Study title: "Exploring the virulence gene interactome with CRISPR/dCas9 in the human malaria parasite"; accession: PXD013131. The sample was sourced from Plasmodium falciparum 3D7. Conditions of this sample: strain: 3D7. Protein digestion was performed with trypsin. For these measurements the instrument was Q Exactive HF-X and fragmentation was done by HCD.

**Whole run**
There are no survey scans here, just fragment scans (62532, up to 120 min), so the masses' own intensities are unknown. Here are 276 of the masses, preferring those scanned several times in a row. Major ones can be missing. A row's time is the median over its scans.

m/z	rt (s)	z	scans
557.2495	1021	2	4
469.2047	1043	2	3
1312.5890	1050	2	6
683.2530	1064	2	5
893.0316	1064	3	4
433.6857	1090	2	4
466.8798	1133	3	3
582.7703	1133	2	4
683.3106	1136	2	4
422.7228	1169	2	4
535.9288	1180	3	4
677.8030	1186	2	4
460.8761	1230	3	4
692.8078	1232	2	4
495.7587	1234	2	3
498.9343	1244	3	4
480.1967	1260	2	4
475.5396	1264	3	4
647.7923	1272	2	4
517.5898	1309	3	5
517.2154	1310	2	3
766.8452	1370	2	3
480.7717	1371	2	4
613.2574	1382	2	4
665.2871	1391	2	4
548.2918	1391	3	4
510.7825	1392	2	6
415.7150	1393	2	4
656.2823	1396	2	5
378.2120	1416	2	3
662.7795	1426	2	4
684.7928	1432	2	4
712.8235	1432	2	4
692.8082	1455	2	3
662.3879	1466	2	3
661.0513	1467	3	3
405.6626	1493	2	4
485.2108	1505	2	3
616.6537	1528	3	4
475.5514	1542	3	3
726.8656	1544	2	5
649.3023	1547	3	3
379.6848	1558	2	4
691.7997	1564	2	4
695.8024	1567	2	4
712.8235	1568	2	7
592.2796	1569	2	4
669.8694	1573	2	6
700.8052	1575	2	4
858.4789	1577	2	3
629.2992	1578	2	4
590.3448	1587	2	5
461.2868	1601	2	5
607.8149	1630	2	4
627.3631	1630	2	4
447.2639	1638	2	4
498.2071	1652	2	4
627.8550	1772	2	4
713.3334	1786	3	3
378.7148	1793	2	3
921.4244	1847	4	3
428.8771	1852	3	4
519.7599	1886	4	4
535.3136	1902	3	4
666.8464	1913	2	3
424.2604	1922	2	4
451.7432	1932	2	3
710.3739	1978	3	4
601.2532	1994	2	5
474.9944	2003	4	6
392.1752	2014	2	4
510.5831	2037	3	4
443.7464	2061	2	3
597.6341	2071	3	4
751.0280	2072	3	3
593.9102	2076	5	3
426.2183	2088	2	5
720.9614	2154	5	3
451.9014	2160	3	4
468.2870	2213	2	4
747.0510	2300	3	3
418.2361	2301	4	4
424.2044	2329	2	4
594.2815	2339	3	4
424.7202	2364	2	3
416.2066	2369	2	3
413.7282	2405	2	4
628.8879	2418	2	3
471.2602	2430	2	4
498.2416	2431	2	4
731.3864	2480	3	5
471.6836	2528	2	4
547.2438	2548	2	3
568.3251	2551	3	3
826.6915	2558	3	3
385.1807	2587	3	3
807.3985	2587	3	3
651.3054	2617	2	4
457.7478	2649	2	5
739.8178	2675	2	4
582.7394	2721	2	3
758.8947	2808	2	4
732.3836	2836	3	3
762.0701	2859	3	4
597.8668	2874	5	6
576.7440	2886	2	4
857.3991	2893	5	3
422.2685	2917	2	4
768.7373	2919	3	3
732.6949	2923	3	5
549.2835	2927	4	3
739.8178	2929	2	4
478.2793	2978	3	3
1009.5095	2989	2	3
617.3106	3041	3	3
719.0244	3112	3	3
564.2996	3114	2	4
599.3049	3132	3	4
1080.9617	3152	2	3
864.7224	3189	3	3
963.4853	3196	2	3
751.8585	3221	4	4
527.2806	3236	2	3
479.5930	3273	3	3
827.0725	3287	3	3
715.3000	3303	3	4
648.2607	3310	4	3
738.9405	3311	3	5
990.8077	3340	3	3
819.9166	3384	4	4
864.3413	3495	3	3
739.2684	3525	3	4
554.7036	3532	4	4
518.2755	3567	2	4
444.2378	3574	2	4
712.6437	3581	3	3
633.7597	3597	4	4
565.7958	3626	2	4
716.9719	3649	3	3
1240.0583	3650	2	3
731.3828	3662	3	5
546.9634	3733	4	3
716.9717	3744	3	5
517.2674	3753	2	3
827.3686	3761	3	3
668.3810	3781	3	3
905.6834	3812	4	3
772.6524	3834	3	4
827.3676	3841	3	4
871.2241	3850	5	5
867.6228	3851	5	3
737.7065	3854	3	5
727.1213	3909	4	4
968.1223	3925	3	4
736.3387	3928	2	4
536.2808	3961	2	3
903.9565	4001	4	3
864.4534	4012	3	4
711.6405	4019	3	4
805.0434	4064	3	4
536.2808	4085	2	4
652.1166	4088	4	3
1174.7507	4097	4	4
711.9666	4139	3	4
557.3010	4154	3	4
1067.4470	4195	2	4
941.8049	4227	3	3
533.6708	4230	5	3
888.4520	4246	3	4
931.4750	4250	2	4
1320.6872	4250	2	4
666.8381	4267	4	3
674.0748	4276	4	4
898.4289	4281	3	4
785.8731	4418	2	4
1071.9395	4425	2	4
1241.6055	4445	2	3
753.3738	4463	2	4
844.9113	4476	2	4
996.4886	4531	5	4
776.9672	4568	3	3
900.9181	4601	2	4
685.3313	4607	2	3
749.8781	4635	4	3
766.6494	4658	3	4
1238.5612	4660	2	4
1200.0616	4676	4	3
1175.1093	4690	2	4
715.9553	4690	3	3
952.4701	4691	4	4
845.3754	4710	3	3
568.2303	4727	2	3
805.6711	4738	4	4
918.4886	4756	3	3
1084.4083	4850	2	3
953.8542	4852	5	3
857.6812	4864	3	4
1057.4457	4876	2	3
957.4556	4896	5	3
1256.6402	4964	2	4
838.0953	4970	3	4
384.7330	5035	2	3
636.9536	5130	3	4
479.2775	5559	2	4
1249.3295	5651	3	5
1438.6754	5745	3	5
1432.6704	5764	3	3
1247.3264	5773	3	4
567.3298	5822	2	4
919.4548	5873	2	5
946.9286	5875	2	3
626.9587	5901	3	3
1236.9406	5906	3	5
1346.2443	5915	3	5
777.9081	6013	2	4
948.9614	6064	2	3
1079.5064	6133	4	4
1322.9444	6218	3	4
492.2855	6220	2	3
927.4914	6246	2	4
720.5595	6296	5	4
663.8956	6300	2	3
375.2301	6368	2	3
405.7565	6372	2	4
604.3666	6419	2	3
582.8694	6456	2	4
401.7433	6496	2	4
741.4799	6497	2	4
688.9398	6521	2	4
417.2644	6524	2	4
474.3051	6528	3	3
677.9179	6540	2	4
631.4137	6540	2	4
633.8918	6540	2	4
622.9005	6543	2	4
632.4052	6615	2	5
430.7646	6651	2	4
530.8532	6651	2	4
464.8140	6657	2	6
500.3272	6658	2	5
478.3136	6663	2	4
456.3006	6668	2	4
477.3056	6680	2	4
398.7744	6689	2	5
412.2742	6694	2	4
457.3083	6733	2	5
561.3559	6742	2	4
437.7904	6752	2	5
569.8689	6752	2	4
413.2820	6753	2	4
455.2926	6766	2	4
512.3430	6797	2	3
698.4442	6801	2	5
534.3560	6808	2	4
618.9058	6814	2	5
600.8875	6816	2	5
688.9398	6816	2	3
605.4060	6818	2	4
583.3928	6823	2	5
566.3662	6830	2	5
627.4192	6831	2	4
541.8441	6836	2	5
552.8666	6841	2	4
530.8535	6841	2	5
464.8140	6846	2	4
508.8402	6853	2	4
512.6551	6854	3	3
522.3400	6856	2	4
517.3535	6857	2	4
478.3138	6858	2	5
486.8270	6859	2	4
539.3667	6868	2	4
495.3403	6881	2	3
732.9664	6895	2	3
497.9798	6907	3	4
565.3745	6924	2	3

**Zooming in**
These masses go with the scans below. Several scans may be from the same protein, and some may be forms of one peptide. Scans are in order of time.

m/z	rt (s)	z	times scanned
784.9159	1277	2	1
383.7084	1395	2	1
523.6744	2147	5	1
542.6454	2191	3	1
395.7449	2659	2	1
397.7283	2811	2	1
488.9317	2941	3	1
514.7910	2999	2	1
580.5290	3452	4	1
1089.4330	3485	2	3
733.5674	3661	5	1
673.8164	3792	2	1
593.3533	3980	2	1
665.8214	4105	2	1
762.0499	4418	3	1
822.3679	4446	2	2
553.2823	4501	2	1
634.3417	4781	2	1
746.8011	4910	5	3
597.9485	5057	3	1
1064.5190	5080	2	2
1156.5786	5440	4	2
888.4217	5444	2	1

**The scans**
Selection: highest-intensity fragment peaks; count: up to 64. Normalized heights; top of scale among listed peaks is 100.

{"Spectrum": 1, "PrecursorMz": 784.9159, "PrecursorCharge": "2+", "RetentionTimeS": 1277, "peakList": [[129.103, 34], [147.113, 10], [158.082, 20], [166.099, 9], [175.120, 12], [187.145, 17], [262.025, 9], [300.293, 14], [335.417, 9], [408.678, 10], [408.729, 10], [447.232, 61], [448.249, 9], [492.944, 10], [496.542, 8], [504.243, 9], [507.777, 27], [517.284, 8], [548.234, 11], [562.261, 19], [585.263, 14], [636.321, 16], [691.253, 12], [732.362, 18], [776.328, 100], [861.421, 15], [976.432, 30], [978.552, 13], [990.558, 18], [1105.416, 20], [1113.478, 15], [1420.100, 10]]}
Annotation: none made
Candidate sequences: unknown

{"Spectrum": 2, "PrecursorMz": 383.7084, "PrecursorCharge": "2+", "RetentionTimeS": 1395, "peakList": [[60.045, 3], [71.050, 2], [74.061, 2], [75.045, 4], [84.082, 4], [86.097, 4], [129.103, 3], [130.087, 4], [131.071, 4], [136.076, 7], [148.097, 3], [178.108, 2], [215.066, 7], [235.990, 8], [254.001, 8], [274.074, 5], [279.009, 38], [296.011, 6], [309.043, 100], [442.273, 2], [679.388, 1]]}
Annotation:
imm Y 136.076
y1-NH3 130.087
imm K-NH3 84.082
imm L/I 86.097
y1-H2O 129.103
a1 60.045
y4-NH3 442.273
y6 679.388
Candidate sequences: {"SGYQALK": "60%"}

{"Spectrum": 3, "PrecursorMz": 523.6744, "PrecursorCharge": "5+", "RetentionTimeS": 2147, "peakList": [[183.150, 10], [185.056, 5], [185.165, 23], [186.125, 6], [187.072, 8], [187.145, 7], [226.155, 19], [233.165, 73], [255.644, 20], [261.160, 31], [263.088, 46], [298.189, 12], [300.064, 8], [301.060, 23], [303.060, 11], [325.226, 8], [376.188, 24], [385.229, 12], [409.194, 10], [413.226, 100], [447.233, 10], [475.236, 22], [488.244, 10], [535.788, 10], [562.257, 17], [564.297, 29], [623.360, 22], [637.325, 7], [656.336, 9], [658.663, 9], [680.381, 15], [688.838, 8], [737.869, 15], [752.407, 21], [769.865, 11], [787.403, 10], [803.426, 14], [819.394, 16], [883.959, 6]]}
Annotation: none made
Candidate sequences: unassigned

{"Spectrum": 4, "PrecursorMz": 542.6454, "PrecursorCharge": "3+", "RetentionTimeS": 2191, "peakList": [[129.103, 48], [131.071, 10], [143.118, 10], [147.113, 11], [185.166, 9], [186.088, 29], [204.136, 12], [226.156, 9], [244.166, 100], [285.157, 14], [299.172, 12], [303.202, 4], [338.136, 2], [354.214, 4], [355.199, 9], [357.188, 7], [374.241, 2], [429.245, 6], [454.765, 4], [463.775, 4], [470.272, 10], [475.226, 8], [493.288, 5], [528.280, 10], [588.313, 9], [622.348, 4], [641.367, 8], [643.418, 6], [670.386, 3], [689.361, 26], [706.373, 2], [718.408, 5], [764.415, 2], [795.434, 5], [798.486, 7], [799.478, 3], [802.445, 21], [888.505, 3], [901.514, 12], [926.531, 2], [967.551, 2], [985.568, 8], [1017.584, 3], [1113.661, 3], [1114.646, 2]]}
Annotation:
y1-H2O 129.103
y2 204.136
y1 147.113
b5 528.280
b6 641.367
y10 985.568
y10++ 493.288
b8 795.434
y7 718.408
b9++ 454.765
y3 303.202
y9 888.505
y4 374.241
y10-H2O 967.551
Candidate sequences: {"KGVNEIPGLTDKAVGK": "99%"}

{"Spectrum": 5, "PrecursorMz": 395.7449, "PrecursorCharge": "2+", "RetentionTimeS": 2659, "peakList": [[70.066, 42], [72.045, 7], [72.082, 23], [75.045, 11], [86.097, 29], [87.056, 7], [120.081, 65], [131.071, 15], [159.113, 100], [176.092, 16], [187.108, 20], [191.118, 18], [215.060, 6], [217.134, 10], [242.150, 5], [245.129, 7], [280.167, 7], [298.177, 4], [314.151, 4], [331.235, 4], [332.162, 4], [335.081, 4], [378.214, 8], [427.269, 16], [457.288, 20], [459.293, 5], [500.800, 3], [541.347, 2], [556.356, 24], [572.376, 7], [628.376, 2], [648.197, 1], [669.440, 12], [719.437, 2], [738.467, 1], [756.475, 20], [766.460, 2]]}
Annotation:
imm F 120.081
imm L/I 86.097
a2 191.118
y5 572.376
y4 459.293
y3 331.235
y6 719.437
Candidate sequences: {"AFIQLAK": "98%"}
Probable second peptide in the scan: SVFPSIVGRPK, charge 3, m/z 396.24; its peaks: b2 187.108, y4 457.288, y5 556.356, y6 669.440, y7 756.475

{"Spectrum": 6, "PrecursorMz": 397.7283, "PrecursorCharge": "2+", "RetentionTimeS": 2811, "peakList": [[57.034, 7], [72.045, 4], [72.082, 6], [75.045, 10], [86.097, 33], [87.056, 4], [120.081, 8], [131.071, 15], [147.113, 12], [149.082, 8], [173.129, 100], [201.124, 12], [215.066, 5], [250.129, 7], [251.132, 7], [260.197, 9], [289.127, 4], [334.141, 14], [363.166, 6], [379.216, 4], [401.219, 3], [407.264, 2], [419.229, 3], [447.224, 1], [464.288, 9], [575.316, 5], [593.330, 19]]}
Annotation:
a2 173.129
imm L/I 86.097
y5 593.330
int EGF 334.141
y1 147.113
b2 201.124
y2 260.197
y4 464.288
imm F 120.081
y5-H2O 575.316
y3 407.264
int LEGF 447.224
Candidate sequences: {"SLEGFIK via the M+1 peak": "98%"}

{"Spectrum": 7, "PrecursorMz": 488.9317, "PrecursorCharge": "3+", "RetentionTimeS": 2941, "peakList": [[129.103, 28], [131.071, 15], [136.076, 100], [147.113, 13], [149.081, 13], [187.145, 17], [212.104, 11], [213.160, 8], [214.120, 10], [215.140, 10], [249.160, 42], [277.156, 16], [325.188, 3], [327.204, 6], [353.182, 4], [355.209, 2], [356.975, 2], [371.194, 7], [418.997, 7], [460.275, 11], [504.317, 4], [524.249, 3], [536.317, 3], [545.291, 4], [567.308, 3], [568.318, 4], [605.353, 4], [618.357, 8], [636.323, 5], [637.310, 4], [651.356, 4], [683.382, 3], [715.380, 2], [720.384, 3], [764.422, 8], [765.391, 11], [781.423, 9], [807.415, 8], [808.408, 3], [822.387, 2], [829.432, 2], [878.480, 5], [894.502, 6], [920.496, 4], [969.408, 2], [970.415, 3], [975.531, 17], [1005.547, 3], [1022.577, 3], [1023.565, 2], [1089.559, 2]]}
Annotation:
imm Y 136.076
a2 249.160
y1-H2O 129.103
y8 975.531
b2 277.156
y1 147.113
y6 765.391
int NP 212.104
int VN 214.120
int LV 213.160
int LVN 327.204
y7 878.480
y9++ 545.291
y5 651.356
int NPL 325.188
y4 536.317
b6-NH3 683.382
y9 1089.559
int PLNDKF 715.380
Candidate sequences: {"YLVNPLNDKFNK": "99%"}

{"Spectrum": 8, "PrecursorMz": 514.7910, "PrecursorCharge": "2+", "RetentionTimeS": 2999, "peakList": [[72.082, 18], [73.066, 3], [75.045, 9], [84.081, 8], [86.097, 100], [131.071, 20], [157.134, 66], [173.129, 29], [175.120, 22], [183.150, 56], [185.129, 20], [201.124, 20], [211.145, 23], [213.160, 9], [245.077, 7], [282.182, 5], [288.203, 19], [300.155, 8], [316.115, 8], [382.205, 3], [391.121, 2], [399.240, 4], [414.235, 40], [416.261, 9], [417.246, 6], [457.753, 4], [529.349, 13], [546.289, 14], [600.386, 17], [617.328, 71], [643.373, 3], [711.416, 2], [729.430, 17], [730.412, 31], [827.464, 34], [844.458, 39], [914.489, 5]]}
Annotation:
imm L/I 86.097
a2 157.134
y7 844.458
y1 175.120
b2 185.129
y2 288.203
y6 729.430
y5 600.386
y4 529.349
y3 416.261
b3 300.155
int DEA 316.115
int DE 245.077
y3-NH3 399.240
y6-H2O 711.416
Candidate sequences: {"ALDEAIQLR": "99%"}

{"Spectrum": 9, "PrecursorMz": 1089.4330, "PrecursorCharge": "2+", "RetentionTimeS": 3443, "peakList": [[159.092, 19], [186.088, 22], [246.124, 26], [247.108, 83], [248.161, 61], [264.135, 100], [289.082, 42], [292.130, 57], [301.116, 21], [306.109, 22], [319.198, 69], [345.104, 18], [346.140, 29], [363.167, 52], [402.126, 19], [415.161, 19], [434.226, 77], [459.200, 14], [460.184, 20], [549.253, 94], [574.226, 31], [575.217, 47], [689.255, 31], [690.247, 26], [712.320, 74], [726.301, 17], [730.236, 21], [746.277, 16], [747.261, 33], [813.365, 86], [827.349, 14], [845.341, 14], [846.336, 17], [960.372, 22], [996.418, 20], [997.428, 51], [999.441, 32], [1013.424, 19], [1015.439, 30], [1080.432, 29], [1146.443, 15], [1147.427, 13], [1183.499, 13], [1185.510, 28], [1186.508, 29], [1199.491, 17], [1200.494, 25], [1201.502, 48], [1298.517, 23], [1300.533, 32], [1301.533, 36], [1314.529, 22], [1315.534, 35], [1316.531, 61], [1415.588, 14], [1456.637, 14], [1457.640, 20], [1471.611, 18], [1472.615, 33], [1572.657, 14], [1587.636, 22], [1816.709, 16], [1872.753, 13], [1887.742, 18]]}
Annotation:
a2 264.135
y5 549.253
y7 813.365
y4 434.226
y6 712.320
y3 319.198
y2 248.161
b2 292.130
b3 363.167
b5-NH3 575.217
y11 isotope 1301.533
y8 999.441
y11 1300.533
b6-NH3 689.255
b5-H2O 574.226
b3-NH3 346.140
precursor-H2O++ 1080.432
y10 isotope 1186.508
y10 1185.510
int AN 186.088
int AND 301.116
b4-NH3 460.184
int DNGD 402.126
int ANDN 415.161
imm W 159.092
int GDDG 345.104
b7-NH3 746.277
b4-H2O 459.200
Candidate sequences: {"QYANDNGDDGEWTYDDATK": "75%"}

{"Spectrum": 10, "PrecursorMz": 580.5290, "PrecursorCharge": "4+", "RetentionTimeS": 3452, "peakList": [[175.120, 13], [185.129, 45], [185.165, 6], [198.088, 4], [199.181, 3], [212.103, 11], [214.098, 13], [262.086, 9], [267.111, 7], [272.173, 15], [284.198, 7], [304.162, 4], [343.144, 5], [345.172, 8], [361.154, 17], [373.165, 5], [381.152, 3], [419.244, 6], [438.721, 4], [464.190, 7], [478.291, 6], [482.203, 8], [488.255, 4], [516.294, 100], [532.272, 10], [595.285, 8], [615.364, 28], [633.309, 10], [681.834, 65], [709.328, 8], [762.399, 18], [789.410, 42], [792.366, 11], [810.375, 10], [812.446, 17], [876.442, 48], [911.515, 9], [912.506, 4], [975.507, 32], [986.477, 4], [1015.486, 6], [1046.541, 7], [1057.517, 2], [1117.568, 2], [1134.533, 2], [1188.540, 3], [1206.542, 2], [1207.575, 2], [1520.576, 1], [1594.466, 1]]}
Annotation:
y11++ 681.834
y1 175.120
b7-H2O 792.366
y10++ 633.309
b7 810.375
b4 482.203
b6 709.328
b5 595.285
b4-H2O 464.190
b2 267.111
y3 478.291
int PNM 343.144
b3 381.152
y9-NH3 1134.533
Candidate sequences: {"EHNTLNTFPNMALNEDFRR": "99%"}

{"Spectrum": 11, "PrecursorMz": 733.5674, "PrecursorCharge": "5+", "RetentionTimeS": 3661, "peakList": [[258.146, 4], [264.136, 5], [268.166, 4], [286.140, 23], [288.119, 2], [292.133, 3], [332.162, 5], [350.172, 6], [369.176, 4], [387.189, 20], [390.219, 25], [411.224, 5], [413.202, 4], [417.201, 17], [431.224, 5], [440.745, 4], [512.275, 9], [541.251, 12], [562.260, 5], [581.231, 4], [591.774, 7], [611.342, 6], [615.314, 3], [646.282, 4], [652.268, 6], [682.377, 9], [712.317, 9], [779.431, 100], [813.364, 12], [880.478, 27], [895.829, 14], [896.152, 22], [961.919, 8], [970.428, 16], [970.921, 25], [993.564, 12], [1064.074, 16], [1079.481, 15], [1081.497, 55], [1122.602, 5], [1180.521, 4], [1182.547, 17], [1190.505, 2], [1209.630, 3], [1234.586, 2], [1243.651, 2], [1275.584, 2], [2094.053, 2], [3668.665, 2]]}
Annotation: none made
Candidate sequences: no confident match

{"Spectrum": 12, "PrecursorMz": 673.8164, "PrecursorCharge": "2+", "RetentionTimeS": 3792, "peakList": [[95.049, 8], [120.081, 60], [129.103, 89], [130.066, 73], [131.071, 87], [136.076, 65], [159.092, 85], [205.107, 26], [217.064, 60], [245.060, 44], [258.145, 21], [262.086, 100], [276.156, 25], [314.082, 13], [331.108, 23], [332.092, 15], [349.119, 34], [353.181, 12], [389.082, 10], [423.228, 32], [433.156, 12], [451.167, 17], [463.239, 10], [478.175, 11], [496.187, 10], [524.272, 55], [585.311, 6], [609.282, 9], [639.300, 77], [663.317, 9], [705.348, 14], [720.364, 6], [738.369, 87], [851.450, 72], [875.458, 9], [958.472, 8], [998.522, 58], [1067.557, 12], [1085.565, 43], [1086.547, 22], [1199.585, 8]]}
Annotation:
b2 262.086
y1-H2O 129.103
y6 738.369
y5 639.300
y7 851.450
imm F 120.081
y8 998.522
y4 524.272
b2-NH3 245.060
b3 349.119
y3 423.228
y2 276.156
b3-H2O 331.108
y2-H2O 258.145
b3-NH3 332.092
b4-H2O 478.175
b4 496.187
y6-H2O 720.364
Candidate sequences: {"M(+15.99)NSFLVDTFEK": "99%"}

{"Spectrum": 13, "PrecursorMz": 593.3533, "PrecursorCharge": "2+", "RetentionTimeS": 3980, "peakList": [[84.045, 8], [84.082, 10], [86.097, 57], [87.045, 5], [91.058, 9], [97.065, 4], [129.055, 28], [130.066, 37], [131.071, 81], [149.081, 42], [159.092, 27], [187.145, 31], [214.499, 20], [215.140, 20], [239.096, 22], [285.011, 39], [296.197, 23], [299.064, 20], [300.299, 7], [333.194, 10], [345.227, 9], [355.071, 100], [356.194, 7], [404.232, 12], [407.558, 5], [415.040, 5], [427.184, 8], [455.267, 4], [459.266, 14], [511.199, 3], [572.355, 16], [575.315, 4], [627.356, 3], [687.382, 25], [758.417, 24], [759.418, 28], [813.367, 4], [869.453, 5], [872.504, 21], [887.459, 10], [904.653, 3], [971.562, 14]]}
Annotation:
imm L/I 86.097
a2 187.145
y6 759.418
imm W 159.092
b3-H2O 296.197
y7 872.504
b2 215.140
y3 404.232
y2 333.194
imm K-NH3 84.082
imm Q-NH3 84.045
int LNQ 356.194
Candidate sequences: {"LTVLNQIAWK": "99%"}

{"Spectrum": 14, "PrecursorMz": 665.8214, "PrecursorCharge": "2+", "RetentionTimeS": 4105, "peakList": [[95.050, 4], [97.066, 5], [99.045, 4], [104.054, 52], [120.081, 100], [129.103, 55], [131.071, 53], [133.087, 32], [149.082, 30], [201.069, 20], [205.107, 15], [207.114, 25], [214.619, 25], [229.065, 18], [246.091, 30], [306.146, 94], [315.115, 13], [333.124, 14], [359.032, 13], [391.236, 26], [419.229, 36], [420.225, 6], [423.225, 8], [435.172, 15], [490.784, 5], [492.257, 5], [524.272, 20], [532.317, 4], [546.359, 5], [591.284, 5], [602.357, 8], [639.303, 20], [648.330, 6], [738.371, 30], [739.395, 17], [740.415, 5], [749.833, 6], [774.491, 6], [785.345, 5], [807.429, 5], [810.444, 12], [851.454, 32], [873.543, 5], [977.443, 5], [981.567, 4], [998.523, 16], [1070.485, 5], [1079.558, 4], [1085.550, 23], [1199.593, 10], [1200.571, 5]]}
Relative to scan 12, the neutral mass is about 15.99 Da lighter. The peaks in common include that scan's y3, y4, y5, y6, y7 and y8. Shifted by that mass: scan 12's b2 to 246.091, b3 to 333.124.
Annotation:
imm F 120.081
y1-H2O 129.103
imm M 104.054
y7 851.454
y6 738.371
b2 246.091
y9 1085.550
y5 639.303
y4 524.272
b2-NH3 229.065
y8 998.523
b3 333.124
b3-H2O 315.115
y10 1199.593
y3 423.225
Candidate sequences: {"MNSFLVDTFEK": "99%"}

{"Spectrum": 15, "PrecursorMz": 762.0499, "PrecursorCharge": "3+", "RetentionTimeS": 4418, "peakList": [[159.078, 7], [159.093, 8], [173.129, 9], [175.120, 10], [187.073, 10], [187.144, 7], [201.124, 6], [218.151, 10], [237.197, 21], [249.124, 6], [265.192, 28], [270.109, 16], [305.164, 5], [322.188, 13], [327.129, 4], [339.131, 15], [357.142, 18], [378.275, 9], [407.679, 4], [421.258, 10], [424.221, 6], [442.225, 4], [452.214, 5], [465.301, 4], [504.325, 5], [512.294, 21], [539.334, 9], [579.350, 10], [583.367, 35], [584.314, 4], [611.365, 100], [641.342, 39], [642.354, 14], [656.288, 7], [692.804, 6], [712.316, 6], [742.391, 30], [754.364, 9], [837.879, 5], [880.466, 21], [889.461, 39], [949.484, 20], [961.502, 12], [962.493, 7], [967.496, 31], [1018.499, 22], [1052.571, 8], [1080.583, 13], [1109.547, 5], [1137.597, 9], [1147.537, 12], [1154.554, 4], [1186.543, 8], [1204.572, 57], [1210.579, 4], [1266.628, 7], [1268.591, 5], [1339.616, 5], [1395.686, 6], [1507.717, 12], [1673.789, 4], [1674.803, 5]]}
Annotation:
b6 611.365
y10 1204.572
y5 641.342
y7 889.461
a6 583.367
b10 967.496
y6 742.391
y8 1018.499
b5 512.294
b9 880.466
b10-H2O 949.484
int PGDS 357.142
int PGD 270.109
b11 1080.583
y2 322.188
y9 1147.537
int GE 187.073
y3 421.258
y1 175.120
int SI-CO 173.129
b12 1137.597
y10-H2O 1186.543
int TG 159.078
int FT 249.124
b14 1395.686
int SI 201.124
y15 isotope 1674.803
y2-NH3 305.164
y15 1673.789
y4 584.314
Candidate sequences: {"RIGNAVPGDSIGEEFTGYVFR": "99%"}

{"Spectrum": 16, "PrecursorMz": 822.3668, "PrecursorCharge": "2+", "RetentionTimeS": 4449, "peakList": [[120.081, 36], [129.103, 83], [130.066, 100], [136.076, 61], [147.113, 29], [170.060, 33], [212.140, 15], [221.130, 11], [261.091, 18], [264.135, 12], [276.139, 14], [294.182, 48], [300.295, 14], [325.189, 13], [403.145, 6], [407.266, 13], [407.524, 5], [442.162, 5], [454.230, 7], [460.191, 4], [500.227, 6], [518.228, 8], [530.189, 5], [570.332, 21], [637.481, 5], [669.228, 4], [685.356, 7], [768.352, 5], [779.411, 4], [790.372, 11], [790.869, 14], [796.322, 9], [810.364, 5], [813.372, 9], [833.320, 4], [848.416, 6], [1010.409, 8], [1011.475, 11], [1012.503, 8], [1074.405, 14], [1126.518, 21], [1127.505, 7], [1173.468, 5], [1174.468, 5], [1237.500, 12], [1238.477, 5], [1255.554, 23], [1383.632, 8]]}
Annotation:
y1-H2O 129.103
imm Y 136.076
y2 294.182
imm F 120.081
y1 147.113
y9 1255.554
y4 570.332
y8 1126.518
b2 261.091
b8 1074.405
precursor-CH4SO++ isotope 790.869
int M(+15.99)K 276.139
b3-CH4SO 325.189
y3 407.266
precursor-CH4SO++ 790.372
y7 1011.475
precursor-H2O++ 813.372
b6 796.322
b8-CH4SO 1010.409
b4 518.228
y10 1383.632
b4-CH4SO 454.230
y5 685.356
y6 848.416
b9-CH4SO isotope 1174.468
b9-CH4SO 1173.468
int DYY 442.162
Candidate sequences: {"(+42.01)-AM(+15.99)KEDYYDYLFK": "99%"}

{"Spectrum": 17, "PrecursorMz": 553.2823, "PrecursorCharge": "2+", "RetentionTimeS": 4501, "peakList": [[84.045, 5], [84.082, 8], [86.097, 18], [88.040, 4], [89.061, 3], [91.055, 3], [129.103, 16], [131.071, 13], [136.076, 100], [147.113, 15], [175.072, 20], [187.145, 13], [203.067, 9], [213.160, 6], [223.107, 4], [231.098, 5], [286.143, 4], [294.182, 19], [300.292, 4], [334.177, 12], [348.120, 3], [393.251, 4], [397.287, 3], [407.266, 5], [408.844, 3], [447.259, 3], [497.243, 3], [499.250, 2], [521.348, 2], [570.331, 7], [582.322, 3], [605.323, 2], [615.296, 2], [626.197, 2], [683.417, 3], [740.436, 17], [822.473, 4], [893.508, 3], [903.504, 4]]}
Annotation:
imm Y 136.076
a2 175.072
y2 294.182
imm L/I 86.097
y6 740.436
y1-H2O 129.103
y1 147.113
int YGL 334.177
b2 203.067
imm K-NH3 84.082
y4 570.331
y3 407.266
a1 88.040
y7 903.504
b3-H2O 348.120
int GLYI 447.259
int YGLY 497.243
y5 683.417
Candidate sequences: {"DSYGLYIFK": "99%"}

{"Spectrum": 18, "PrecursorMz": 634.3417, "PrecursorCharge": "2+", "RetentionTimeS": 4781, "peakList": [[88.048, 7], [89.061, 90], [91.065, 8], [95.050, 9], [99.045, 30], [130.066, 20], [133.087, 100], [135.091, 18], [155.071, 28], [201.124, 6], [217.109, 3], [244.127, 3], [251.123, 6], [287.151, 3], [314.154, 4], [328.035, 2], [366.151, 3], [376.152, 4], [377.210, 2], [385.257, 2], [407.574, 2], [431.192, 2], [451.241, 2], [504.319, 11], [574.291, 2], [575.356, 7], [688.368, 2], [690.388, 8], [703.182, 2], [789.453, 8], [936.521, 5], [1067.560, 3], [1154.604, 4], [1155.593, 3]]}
Annotation:
y4 504.319
y6 690.388
y7 789.453
y5 575.356
b2 201.124
y8 936.521
b3-H2O 314.154
y10 1154.604
y9 1067.560
Candidate sequences: {"ISMFVDAPFIK": "90%"}

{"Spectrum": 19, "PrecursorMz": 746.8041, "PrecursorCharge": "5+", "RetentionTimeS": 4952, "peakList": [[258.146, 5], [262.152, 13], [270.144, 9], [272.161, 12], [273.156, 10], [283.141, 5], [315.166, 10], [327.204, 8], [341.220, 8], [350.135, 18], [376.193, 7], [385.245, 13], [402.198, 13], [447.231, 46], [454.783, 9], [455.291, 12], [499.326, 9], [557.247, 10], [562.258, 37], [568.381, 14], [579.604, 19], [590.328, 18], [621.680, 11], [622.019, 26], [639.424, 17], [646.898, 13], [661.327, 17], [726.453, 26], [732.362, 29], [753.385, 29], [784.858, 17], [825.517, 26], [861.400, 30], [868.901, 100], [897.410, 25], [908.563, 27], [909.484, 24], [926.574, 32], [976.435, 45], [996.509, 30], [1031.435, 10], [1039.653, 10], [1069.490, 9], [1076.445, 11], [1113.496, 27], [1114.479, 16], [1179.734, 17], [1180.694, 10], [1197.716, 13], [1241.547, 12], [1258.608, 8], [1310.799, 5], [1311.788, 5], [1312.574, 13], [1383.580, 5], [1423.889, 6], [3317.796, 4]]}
Annotation: none made
Candidate sequences: unidentified

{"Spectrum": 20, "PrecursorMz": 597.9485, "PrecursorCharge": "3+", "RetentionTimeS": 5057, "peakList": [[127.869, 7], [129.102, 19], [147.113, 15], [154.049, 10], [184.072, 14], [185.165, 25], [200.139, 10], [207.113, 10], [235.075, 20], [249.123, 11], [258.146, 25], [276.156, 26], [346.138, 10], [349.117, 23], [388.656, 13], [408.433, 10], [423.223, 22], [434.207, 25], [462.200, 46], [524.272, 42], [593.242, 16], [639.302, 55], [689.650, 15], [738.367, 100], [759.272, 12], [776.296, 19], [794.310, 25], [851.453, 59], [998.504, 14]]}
Relative to scan 12, the neutral mass is about 445.21 Da heavier. Recurring here: that scan's y2, y3, y4, y5, y6 and y7. Shifted by that mass: scan 12's b3 to 794.310 (b7 here).
Annotation:
y6 738.367
y7 851.453
y5 639.302
b4 462.200
y4 524.272
y2 276.156
a4 434.207
y2-H2O 258.146
b7 794.310
b3 349.117
y3 423.223
b2 235.075
y1-H2O 129.102
b5 593.242
y1 147.113
int TF 249.123
Candidate sequences: {"SM(+15.99)NIMNSFLVDTFEK": "99%"}

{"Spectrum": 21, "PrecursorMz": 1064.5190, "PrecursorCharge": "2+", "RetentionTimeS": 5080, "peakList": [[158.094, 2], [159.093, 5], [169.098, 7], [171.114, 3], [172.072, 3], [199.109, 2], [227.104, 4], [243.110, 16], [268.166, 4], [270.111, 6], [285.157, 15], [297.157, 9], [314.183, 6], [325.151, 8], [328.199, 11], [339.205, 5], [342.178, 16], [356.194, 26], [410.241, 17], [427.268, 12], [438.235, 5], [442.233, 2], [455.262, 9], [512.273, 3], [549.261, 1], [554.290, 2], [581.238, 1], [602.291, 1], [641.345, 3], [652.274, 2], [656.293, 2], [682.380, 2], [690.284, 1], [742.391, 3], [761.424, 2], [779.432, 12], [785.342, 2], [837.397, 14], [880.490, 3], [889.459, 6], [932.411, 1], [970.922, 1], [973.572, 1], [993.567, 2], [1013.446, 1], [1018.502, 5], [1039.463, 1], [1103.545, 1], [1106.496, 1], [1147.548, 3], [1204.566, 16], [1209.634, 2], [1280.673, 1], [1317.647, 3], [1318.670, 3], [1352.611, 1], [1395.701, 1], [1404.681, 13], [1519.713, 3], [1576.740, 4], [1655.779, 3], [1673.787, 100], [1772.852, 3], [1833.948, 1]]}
Relative to scan 15, the neutral mass is about 156.10 Da lighter. Recurring here: that scan's y5, y6, y7, y8, y9, y10 and y15. Shifted by that mass: scan 15's b5 to 356.194 (b4 here), b6 to 455.262 (b5 here).
Annotation:
y15 1673.787
b4 356.194
int GNAV 342.178
int GNA 243.110
y10 1204.566
b3 285.157
y15++ 837.397
y12 1404.681
a5 427.268
a4 328.199
b5 455.262
y7 889.459
int PGD 270.111
b5-NH3 438.235
y8 1018.502
y14 1576.740
int AVP 268.166
b2 171.114
y11 1317.647
y15-H2O 1655.779
y6 742.391
y16 1772.852
int GN 172.072
y9 1147.548
y13 1519.713
y5 641.345
y1-NH3 158.094
Candidate sequences: {"IGNAVPGDSIGEEFTGYVFR": "99%"}

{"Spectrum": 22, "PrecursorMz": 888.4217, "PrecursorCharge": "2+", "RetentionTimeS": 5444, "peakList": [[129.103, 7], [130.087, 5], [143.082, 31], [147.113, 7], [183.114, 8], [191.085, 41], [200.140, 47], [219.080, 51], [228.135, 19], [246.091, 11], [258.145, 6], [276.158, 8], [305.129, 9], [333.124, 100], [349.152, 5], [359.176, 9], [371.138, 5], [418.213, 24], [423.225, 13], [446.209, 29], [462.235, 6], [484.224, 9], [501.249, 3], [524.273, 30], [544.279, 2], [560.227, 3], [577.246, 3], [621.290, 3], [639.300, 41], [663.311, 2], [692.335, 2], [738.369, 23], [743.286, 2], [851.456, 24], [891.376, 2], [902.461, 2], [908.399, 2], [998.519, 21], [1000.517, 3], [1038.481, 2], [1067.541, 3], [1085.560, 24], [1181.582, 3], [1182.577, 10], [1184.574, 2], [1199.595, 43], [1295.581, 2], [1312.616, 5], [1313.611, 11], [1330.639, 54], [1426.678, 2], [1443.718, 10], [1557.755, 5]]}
Relative to scan 20, this peptide measures about 15.99 Da lighter. The peaks in common include scan 20's y1, y2, y3, y4, y5, y6 and y7. Shifted by that mass: scan 20's b2 to 219.080, b3 to 333.124, b4 to 446.209, b5 to 577.246.
Annotation:
b3 333.124
y11 1330.639
b2 219.080
int NI-CO 200.140
y10 1199.595
a2 191.085
y5 639.300
y4 524.273
b4 446.209
a4 418.213
y7 851.456
y9 1085.560
y6 738.369
y8 998.519
int NI 228.135
y3 423.225
int MN 246.091
y11-NH3 1313.611
y10-NH3 1182.577
y12 1443.718
a3 305.129
int MNI 359.176
y2 276.158
y1-H2O 129.103
y1 147.113
int NSFL 462.235
y2-H2O 258.145
y11-H2O 1312.616
y1-NH3 130.087
int NSF 349.152
y13 1557.755
y5-H2O 621.290
b5-NH3 560.227
y9-H2O 1067.541
y10-H2O 1181.582
b5 577.246
b9 1038.481
Candidate sequences: {"SMNIMNSFLVDTFEK": "99%"}

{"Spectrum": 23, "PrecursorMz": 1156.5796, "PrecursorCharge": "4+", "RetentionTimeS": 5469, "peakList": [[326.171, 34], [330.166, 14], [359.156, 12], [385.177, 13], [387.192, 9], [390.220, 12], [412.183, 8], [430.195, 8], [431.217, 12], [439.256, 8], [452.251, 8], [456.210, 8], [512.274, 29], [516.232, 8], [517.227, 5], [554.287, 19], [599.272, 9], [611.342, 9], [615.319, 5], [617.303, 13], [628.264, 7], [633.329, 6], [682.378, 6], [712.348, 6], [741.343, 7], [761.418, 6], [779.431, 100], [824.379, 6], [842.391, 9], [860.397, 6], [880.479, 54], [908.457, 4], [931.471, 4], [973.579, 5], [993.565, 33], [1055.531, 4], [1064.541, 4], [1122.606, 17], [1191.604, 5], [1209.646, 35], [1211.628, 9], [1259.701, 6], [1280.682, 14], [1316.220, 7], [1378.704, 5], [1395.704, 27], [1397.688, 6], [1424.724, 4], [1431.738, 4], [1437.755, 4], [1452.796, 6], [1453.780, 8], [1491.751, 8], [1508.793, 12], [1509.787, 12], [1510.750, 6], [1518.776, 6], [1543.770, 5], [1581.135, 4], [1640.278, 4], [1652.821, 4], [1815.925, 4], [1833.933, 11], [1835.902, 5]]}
Annotation: none made
Candidate sequences: none found

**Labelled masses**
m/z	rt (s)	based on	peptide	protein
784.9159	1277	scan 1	unknown	-
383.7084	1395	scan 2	SGYQALK (uncertain)	DNA helicase (Q8IC16), if the peptide is right
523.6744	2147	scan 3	unknown	-
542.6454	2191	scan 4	KGVNEIPGLTDKAVGK	40S ribosomal protein S6 (Q8IDR9)
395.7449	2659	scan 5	AFIQLAK	DNA helicase (Q8IC16)
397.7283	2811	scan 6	SLEGFIK via the M+1 peak	ATP-dependent protease ATPase subunit ClpY (Q8I377)
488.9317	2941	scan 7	YLVNPLNDKFNK	Uncharacterized protein (Q8IIJ4)
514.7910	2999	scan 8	ALDEAIQLR	Tudor staphylococcal nuclease (Q8II01)
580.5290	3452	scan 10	EHNTLNTFPNMALNEDFRR	Mature parasite-infected erythrocyte surface antigen (Q8I492)
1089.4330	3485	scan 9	QYANDNGDDGEWTYDDATK (uncertain)	-
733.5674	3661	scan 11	unknown	-
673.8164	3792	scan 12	M(+15.99)NSFLVDTFEK	Histone H2B (Q8IIV1)
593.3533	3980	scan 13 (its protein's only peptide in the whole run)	LTVLNQIAWK	Ring-infected erythrocyte surface antigen (Q8I0U6) (rests on one peptide)
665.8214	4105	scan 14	MNSFLVDTFEK	Histone H2B (Q8IIV1)
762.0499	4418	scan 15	RIGNAVPGDSIGEEFTGYVFR	40S ribosomal protein S6 (Q8IDR9)
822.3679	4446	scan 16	(+42.01)-AM(+15.99)KEDYYDYLFK	Ras-related protein Rab-11A (Q76NM4)
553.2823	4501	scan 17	DSYGLYIFK	Histone H2B (Q8IIV1)
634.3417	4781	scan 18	ISMFVDAPFIK	ATP-dependent protease ATPase subunit ClpY (Q8I377)
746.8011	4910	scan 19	unknown	-
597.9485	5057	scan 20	SM(+15.99)NIMNSFLVDTFEK	Histone H2B (Q8IIV1)
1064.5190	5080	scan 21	IGNAVPGDSIGEEFTGYVFR	40S ribosomal protein S6 (Q8IDR9)
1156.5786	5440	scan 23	unknown	-
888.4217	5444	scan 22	SMNIMNSFLVDTFEK	Histone H2B (Q8IIV1)

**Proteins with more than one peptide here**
- Scans 4, 15 and 21: 3 peptides of 40S ribosomal protein S6 (PF3D7_1342000, Q8IDR9). These scans cover residues 31-51 and 116-131 of its 306 residues.
- Scans 6 and 18: 2 peptides of ATP-dependent protease ATPase subunit ClpY (PF3D7_0907400, Q8I377). These scans cover residues 551-561 and 907-913 of its 922 residues.
- Scans 12, 14, 17, 20 and 22: 3 peptides of Histone H2B (PF3D7_1105100, Q8IIV1). These scans cover residues 28-36 and 51-65 of its 117 residues.